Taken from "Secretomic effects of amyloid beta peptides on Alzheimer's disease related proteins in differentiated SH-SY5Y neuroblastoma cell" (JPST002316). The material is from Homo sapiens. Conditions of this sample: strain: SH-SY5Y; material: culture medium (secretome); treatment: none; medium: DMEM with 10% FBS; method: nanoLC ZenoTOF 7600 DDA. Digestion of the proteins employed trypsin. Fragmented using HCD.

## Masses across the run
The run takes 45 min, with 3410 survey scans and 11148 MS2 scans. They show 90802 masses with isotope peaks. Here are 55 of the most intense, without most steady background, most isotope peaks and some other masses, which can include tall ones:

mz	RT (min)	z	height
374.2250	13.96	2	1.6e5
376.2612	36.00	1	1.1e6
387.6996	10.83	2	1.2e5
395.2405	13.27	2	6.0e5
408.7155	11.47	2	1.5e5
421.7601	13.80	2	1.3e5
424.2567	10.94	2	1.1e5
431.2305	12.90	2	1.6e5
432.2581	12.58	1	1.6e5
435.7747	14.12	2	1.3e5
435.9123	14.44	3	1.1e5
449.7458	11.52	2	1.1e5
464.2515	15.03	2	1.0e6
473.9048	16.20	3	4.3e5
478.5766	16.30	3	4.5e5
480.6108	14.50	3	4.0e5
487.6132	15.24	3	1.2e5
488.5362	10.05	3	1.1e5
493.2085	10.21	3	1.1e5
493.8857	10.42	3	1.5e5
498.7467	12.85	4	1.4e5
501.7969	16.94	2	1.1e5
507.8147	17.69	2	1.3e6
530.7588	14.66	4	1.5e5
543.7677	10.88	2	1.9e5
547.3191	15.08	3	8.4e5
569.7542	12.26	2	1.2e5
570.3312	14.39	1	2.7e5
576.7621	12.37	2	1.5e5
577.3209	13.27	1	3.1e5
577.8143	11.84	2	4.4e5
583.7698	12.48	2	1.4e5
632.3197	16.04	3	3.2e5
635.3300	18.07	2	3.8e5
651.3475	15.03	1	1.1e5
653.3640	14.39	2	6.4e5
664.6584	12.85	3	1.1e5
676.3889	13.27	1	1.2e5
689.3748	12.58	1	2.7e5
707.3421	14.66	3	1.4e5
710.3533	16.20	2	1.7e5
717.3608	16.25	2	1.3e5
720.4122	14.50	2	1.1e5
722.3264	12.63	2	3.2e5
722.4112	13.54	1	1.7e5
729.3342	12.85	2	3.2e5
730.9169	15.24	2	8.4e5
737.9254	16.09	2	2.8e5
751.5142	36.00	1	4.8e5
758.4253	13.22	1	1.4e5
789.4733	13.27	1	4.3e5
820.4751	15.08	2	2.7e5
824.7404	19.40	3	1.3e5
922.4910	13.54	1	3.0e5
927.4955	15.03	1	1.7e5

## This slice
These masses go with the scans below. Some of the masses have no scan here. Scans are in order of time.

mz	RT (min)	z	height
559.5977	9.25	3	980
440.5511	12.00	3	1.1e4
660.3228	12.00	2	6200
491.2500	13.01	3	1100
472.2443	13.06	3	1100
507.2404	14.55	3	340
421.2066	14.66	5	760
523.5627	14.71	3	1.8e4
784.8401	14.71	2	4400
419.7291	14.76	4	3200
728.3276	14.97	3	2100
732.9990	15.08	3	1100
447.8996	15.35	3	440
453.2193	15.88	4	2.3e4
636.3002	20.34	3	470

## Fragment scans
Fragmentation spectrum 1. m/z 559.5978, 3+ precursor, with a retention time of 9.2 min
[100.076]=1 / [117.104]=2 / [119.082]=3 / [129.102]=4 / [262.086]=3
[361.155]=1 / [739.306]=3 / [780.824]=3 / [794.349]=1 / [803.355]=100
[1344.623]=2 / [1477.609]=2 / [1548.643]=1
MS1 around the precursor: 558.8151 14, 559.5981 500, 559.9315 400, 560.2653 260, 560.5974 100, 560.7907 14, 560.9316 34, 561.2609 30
ID: unassigned

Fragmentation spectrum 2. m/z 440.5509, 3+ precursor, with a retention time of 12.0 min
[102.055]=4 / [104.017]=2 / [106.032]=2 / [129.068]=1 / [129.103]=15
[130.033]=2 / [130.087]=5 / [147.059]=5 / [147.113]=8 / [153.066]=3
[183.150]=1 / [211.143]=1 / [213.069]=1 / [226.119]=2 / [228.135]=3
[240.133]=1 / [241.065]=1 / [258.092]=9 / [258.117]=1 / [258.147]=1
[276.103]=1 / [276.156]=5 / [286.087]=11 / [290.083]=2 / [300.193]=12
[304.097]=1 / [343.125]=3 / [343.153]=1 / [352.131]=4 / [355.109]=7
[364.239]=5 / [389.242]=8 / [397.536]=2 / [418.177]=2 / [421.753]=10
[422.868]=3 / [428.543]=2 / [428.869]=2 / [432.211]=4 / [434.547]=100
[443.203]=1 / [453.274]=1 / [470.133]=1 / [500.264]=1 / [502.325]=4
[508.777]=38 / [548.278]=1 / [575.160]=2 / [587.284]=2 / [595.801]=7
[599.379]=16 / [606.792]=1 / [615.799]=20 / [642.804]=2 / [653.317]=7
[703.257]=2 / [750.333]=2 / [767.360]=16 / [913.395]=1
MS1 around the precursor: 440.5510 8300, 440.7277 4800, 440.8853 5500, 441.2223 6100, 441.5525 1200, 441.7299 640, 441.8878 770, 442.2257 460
ID: EC[Propionamide]C[Carbamidomethyl]EKPLLEK
Reliability: 90%
Other candidates: none close
Peak labels:
102.055,a1+
129.103,y1-H2O+
130.087,y1-NH3+
147.113,y1+
183.150,int. PL-CO
211.143,int. PL
258.147,y2-H2O+
276.103,a2+
276.156,y2+
286.087,b2-H2O+
290.083,int. C[Carbamidomethyl]E
300.193,y5++
304.097,b2+
352.131,b5-H2O++
364.239,y6++
389.242,y3+
397.536,y9+++
418.177,int. C[Carbamidomethyl]EK
434.547,precursor-H2O+++
453.274,int. PLLE
500.264,y8-NH3++
502.325,y4+
508.777,y8++
575.160,b4-H2O+
587.284,y9-NH3++
595.801,y9++
599.379,y5+
703.257,b5-H2O+
913.395,b7-H2O+

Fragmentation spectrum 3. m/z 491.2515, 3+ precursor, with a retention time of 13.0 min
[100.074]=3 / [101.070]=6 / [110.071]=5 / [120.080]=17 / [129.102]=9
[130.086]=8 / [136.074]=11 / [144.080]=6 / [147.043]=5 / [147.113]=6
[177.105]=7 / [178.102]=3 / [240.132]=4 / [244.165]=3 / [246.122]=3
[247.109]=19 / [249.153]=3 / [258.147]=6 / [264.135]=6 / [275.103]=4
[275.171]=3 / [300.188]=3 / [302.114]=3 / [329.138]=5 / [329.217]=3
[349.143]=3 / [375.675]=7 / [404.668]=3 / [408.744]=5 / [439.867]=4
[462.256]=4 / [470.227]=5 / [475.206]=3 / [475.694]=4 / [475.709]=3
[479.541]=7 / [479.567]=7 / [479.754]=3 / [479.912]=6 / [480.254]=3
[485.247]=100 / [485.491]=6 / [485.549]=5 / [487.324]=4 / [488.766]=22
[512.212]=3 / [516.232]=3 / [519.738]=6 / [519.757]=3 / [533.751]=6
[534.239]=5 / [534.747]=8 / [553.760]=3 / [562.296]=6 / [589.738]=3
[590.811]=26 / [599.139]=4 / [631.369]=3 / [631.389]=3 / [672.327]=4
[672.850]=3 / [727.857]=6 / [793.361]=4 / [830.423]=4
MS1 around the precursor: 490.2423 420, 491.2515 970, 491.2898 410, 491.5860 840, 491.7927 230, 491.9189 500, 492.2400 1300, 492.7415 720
ID: QYGFC[Carbamidomethyl]K[Carbamidomethyl]GSVIQK
Reliability: 75%
Other candidates: another sequence or form 25%
Peak labels:
101.070,a1+
120.080,F immonium
129.102,y1-H2O+
130.086,y1-NH3+
136.074,Y immonium
147.113,y1+
244.165,y4++
258.147,y2-NH3+
264.135,a2+
275.103,b2-NH3+
275.171,y2+
408.744,y7++
479.754,y8-H2O++
480.254,y8-NH3++
485.247,precursor-H2O+++
487.324,y4+
488.766,y8++
534.239,b9-NH3++
562.296,y9++
590.811,y10++
631.369,y6+

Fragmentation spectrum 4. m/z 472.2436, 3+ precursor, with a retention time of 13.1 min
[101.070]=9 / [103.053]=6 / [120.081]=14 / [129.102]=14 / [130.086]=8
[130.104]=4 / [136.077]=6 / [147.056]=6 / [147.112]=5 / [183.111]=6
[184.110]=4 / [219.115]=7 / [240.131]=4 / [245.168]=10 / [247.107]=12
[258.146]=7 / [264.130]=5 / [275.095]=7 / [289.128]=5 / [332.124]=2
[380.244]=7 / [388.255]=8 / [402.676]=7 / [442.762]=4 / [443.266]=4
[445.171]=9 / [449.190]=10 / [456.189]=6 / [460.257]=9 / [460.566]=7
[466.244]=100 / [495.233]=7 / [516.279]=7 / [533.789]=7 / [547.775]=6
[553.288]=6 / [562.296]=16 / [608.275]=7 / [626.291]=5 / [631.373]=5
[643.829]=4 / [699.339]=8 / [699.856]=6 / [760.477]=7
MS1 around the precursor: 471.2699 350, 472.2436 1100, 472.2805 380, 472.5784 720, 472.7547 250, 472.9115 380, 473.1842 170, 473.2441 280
ID: QYGFC[Carbamidomethyl]KGSVIQK
Reliability: 99%
Other candidates: none close
Peak labels:
101.070,a1+
120.081,F immonium
129.102,y1-H2O+
130.086,y1-NH3+
130.104,y1-H2O+ isotope
136.077,Y immonium
147.112,y1+
258.146,y2-NH3+
264.130,a2+
332.124,b3-NH3+
380.244,y7++
388.255,y3+
456.189,b8-NH3++
460.257,y8++
466.244,precursor-H2O+++
533.789,y9++
553.288,y10-H2O++
562.296,y10++
626.291,b11-NH3++
631.373,y6+
643.829,y11++

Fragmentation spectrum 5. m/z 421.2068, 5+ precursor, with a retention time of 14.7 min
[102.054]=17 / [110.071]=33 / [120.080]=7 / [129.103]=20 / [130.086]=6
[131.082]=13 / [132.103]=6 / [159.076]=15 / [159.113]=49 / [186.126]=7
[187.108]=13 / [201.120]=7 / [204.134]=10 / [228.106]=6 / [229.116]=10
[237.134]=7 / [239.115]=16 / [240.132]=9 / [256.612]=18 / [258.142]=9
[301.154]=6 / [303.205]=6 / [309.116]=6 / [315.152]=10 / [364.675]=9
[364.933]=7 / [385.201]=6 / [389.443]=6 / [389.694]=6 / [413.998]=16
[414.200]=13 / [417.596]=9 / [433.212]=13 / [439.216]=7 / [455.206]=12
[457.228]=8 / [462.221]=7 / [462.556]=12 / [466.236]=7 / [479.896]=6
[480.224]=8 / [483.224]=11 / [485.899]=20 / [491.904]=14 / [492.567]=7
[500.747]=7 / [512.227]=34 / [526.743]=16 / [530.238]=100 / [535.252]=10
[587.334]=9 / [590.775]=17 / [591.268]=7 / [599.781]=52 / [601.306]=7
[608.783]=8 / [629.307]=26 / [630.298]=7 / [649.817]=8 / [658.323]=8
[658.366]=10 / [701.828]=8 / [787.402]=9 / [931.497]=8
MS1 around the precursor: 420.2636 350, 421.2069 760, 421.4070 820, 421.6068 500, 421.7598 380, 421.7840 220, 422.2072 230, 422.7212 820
ID: HTFSGVASVESS[Dehydrated]SGEAFHVGK
Reliability: 45%
Other candidates: HTFSGVASVESSS[Dehydrated]GEAFHVGK 20%; HTFSGVASVESSSGE[Dehydrated]AFHVGK 10%; HTFSGVASVES[Dehydrated]SSGEAFHVGK 5%; another sequence or form 20%
Positional isomers that this scan does not fully resolve.
Peak labels for the first candidate:
110.071,H immonium
120.080,F immonium
129.103,y1-H2O+
130.086,y1-NH3+
131.082,int. AS-CO
159.076,int. AS
186.126,y2-H2O+
187.108,y2-NH3+
204.134,y2+
228.106,b4-H2O++
237.134,int. HV
239.115,b2+
256.612,b5-H2O++
303.205,y3+
315.152,b6++
385.201,y7-H2O++
414.200,y8-NH3++
417.596,precursor-H2O^5
439.216,y13+++
455.206,b4-H2O+
457.228,y9-H2O++
466.236,y9++
491.904,y15+++
500.747,y10++
512.227,b5-H2O+
530.238,b5+
535.252,y11-H2O++
587.334,y5+
599.781,y12-H2O++
601.306,a6+
608.783,y12++
629.307,b6+
649.817,y13-NH3++
658.323,y13++
658.366,y6+
701.828,y14++
787.402,y7+

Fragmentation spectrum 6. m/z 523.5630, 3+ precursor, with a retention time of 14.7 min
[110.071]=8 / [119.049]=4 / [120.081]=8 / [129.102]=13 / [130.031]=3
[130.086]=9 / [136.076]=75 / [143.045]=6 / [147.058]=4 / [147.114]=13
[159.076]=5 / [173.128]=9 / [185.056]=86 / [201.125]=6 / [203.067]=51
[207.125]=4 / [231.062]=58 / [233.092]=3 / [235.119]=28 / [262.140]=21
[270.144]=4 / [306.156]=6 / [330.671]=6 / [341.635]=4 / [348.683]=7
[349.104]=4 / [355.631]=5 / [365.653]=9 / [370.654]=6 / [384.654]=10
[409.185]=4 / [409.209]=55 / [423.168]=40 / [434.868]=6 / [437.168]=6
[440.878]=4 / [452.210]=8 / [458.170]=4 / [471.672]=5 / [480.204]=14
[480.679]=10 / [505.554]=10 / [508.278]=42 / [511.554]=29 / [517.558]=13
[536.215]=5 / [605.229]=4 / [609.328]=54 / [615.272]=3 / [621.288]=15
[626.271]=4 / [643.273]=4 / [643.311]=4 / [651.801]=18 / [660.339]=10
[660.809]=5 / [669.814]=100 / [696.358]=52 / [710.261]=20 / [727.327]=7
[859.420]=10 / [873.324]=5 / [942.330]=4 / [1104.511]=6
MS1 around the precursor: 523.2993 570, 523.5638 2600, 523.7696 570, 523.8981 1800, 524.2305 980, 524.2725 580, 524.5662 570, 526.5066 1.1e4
ID: DDPHAC[Propionamide]YSTVFDK
Reliability: 90%
Other candidates: none close
Peak labels:
110.071,H immonium
120.081,F immonium
129.102,y1-H2O+
130.086,y1-NH3+
136.076,Y immonium
147.114,y1+
173.128,int. TV-CO
201.125,int. TV
203.067,a2+
207.125,int. PH-CO
231.062,b2+
233.092,b4++
235.119,int. PH
262.140,y2+
306.156,int. PHA
348.683,y6++
355.631,b6++
409.209,y3+
437.168,b7++
471.672,b8-H2O++
480.204,int. PHAC[Propionamide]
480.679,b8++
508.278,y4+
517.558,precursor-H2O+++
536.215,b5+
609.328,y5+
621.288,y10++
643.273,int. PHAC[Propionamide]Y
660.809,y11-H2O++
669.814,y11++
696.358,y6+
710.261,b6+
727.327,y12++
859.420,y7+
873.324,b7+
1104.511,y9+

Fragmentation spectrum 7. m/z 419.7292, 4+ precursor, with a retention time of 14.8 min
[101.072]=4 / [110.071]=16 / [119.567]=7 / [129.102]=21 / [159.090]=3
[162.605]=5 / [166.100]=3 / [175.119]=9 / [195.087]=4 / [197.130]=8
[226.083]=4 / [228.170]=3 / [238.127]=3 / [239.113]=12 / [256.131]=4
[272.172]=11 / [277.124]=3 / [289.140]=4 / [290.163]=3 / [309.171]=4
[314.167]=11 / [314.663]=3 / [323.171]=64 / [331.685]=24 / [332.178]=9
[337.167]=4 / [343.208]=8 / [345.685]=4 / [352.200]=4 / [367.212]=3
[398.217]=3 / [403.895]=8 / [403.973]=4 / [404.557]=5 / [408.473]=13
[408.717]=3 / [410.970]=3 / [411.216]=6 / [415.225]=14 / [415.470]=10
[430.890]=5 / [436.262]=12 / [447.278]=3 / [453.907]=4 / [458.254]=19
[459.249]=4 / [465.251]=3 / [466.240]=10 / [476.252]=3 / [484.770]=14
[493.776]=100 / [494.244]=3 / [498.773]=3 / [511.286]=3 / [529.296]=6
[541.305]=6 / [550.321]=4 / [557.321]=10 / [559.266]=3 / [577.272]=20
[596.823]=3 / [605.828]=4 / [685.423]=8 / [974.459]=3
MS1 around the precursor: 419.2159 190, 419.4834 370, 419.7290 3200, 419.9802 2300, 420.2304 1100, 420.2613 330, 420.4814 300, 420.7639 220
ID: HTLNQ[Ammonia-loss]IDSVKVWPR
Reliability: 90%
Other candidates: none close
Peak labels:
110.071,H immonium
159.090,W immonium
175.119,y1+
226.083,int. NQ[Ammonia-loss]
228.170,int. VK
239.113,b2+
272.172,y2+
289.140,b5++
337.167,b6-NH3++
343.208,y5++
345.685,b6++
352.200,b3+
367.212,y9+++
415.225,precursor-H2O++++
415.470,precursor-NH3++++
436.262,y7++
458.254,y3+
466.240,b4+
484.770,y8-H2O++
493.776,y8++
541.305,y9-H2O++
550.321,y9++
557.321,y4+
559.266,b5-H2O+
577.272,b5+
596.823,y10-H2O++
605.828,y10++
685.423,y5+
974.459,b9-NH3+

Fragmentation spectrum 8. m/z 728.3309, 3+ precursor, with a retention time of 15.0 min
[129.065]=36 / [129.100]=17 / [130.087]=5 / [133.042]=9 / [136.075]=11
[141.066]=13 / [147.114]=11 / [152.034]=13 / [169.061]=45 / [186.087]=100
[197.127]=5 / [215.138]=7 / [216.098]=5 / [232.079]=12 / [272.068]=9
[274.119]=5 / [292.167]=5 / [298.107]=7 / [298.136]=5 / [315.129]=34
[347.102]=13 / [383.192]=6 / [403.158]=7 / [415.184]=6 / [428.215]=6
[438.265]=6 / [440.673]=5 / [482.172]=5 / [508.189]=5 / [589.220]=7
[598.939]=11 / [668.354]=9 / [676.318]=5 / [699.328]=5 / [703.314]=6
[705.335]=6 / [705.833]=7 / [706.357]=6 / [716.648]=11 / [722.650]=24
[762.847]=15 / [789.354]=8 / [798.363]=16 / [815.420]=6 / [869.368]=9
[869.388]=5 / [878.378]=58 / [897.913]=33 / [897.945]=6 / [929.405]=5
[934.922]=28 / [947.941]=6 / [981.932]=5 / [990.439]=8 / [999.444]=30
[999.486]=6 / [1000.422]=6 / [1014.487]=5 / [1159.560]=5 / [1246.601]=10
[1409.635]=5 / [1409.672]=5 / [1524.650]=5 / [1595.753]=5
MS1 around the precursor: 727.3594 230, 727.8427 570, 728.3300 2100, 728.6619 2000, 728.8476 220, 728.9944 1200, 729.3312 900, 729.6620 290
ID: GQELC[Carbamidomethyl]ADYSENTFTEYKK
Reliability: 90%
Other candidates: none close
Peak labels:
130.087,y1-NH3+
133.042,C(cam) immonium
136.075,Y immonium
147.114,y1+
169.061,b2-NH3+
186.087,b2+
216.098,int. NT
274.119,int. LC[Carbamidomethyl]
292.167,int. YK
298.107,b3-NH3+
315.129,b3+
347.102,int. C[Carbamidomethyl]AD
428.215,b4+
438.265,y3+
668.354,y5+
705.335,y11++
705.833,y11++ isotope
722.650,precursor-NH3+++
762.847,y12++
789.354,y13-H2O++
798.363,y13++
815.420,y6+
869.368,y14-H2O++
878.378,y14++
934.922,y15++
990.439,y16-H2O++
999.444,y16++
1159.560,y9+
1246.601,y10+
1409.672,y11+

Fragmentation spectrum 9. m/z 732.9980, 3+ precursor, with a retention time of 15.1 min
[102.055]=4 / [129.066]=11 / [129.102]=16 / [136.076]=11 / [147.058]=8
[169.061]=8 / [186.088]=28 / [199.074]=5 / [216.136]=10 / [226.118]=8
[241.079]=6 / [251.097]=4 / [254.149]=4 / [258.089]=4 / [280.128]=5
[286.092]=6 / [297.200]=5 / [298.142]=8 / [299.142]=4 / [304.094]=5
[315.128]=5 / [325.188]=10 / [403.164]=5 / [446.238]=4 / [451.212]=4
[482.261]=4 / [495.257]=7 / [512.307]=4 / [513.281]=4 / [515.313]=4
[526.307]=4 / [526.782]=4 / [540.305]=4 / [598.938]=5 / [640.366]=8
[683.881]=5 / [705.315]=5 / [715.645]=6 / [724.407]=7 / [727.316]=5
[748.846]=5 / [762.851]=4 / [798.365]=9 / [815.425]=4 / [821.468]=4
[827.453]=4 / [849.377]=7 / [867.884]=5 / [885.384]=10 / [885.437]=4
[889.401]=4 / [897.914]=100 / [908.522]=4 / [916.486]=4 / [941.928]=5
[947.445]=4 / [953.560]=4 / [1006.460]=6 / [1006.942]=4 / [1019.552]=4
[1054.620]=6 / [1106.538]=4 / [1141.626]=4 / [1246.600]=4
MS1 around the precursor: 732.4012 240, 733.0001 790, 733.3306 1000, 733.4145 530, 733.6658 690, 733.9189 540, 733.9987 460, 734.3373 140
ID: GQELC[Propionamide]ADYSENTFTEYKK
Reliability: 40%
Other candidates: another sequence or form 60%
Peak labels:
102.055,E immonium
129.102,y1-H2O+
136.076,Y immonium
169.061,b2-NH3+
186.088,b2+
315.128,b3+
727.316,precursor-NH3+++
762.851,y12++
798.365,y13++
815.425,y6+
885.384,y14++
916.486,y7+
941.928,y15++
1006.460,y16++
1246.600,y10+

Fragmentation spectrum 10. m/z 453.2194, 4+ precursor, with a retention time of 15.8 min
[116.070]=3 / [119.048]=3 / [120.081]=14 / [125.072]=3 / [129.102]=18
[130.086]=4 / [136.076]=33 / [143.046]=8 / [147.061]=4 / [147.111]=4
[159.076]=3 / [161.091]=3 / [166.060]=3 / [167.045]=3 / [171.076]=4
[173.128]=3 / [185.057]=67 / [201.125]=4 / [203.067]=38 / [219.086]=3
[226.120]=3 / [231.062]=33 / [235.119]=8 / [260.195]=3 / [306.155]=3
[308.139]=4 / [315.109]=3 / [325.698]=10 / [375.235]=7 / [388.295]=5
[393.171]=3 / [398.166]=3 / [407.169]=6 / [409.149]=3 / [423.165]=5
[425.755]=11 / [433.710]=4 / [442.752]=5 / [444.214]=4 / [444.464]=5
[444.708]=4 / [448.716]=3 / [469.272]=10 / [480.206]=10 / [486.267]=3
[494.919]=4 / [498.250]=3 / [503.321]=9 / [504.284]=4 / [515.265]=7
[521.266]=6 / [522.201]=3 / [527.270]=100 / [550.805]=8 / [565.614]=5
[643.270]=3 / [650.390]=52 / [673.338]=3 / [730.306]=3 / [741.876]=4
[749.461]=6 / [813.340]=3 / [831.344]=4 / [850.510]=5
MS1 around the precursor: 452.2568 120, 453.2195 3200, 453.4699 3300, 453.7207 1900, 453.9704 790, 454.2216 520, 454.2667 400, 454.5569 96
Compared with scan 6, the neutral mass is about 241.18 Da heavier. Recurring here: scan 6's b2+ and y1+. Moved by the same mass, divided by the ion's charge: scan 6's y2+ to 503.321 (y4+ here), y3+ to 650.390 (y5+ here), y4+ to 749.461 (y6+ here), y5+ to 850.510 (y7+ here), y6++ to 469.272 (y8++ here).
ID: DDPHAC[Propionamide]YSTVFDKLK
Reliability: 70%
Other candidates: another sequence or form 30%
Peak labels:
120.081,F immonium
129.102,y1-H2O+
130.086,y1-NH3+
136.076,Y immonium
147.111,y1+
173.128,int. TV-CO
201.125,int. TV
203.067,a2+
231.062,b2+
235.119,int. PH
260.195,y2+
306.155,int. PHA
325.698,y5++
375.235,y6++
388.295,y3+
425.755,y7++
448.716,precursor-H2O++++
469.272,y8++
480.206,int. PHAC[Propionamide]
494.919,y12+++
503.321,y4+
504.284,int. FDKL
522.201,b9-H2O++
527.270,y13+++
550.805,y9++
565.614,y14+++
643.270,int. PHAC[Propionamide]Y
650.390,y5+
673.338,y11++
741.876,y12++
749.461,y6+
850.510,y7+

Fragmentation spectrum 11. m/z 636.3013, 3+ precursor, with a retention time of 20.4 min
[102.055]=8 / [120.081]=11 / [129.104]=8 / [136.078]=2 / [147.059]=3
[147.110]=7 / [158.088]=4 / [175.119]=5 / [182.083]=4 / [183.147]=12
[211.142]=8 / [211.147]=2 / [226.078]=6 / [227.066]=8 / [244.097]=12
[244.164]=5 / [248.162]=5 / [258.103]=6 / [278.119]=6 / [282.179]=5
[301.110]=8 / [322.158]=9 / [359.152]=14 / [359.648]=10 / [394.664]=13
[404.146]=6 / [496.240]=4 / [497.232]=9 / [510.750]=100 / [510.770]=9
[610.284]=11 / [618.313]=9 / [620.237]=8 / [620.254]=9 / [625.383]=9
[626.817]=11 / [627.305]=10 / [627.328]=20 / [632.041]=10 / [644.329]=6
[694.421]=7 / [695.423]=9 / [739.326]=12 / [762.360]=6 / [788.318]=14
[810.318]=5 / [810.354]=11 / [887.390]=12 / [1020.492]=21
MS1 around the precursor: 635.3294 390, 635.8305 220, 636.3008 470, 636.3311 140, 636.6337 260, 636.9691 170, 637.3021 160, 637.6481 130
ID: DQDFNPAVPLAENFC[Propionamide]R
Reliability: 75%
Other candidates: another sequence or form 25%
Peak labels:
102.055,E immonium
120.081,F immonium
175.119,y1+
226.078,b2-H2O+
227.066,b2-NH3+
244.097,b2+
496.240,y3+
510.750,y8++
610.284,y4+
620.237,b5+
644.329,y11++
739.326,y5+
788.318,b7+
810.354,y6+
887.390,b8+
1020.492,y8+

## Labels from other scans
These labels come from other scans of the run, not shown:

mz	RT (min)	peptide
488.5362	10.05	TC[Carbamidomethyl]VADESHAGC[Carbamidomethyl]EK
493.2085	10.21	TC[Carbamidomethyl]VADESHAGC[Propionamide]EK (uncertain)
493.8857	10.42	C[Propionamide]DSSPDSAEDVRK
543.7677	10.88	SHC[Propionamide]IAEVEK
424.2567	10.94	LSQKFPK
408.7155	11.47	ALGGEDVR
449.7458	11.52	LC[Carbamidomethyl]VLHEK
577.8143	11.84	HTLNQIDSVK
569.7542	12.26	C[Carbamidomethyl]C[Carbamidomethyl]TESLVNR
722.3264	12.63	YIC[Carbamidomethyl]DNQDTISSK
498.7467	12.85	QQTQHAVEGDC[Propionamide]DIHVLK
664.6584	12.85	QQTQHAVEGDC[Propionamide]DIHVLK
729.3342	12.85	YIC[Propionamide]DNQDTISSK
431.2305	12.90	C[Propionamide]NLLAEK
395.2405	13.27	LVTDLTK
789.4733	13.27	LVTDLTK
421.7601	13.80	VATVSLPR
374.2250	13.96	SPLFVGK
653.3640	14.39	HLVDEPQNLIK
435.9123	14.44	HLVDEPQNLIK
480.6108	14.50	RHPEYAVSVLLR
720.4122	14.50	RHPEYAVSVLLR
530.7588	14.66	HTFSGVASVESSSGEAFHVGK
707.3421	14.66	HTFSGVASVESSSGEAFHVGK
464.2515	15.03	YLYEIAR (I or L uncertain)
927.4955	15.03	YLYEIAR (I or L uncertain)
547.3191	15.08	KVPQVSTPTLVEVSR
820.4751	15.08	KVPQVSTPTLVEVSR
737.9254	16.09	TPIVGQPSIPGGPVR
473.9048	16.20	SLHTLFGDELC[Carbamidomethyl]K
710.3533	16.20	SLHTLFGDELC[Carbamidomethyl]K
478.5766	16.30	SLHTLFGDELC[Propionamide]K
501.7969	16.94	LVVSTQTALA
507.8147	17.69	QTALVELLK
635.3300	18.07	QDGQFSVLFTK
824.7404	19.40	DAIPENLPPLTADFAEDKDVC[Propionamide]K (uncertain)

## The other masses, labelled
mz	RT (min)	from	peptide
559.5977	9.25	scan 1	unassigned
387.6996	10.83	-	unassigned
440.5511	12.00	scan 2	EC[Propionamide]C[Carbamidomethyl]EKPLLEK
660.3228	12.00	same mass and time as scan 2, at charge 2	EC[Propionamide]C[Carbamidomethyl]EKPLLEK
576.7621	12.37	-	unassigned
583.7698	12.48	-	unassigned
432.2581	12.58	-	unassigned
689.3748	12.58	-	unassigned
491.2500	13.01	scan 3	QYGFC[Carbamidomethyl]K[Carbamidomethyl]GSVIQK (uncertain)
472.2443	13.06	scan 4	QYGFC[Carbamidomethyl]KGSVIQK
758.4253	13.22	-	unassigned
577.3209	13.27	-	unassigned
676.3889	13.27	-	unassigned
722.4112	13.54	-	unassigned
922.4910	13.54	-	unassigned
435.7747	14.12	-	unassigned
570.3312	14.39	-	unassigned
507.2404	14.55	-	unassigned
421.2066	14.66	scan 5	HTFSGVASVESS[Dehydrated]SGEAFHVGK (site uncertain)
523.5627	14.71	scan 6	DDPHAC[Propionamide]YSTVFDK
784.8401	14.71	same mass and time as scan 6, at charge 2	DDPHAC[Propionamide]YSTVFDK
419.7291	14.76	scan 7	HTLNQ[Ammonia-loss]IDSVKVWPR
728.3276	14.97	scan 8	GQELC[Carbamidomethyl]ADYSENTFTEYKK
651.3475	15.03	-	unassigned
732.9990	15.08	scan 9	GQELC[Propionamide]ADYSENTFTEYKK (only a guess)
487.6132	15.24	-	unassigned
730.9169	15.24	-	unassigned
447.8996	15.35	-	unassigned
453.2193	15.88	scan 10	DDPHAC[Propionamide]YSTVFDKLK (uncertain)
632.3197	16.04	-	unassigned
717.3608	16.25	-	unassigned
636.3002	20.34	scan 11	DQDFNPAVPLAENFC[Propionamide]R (uncertain)
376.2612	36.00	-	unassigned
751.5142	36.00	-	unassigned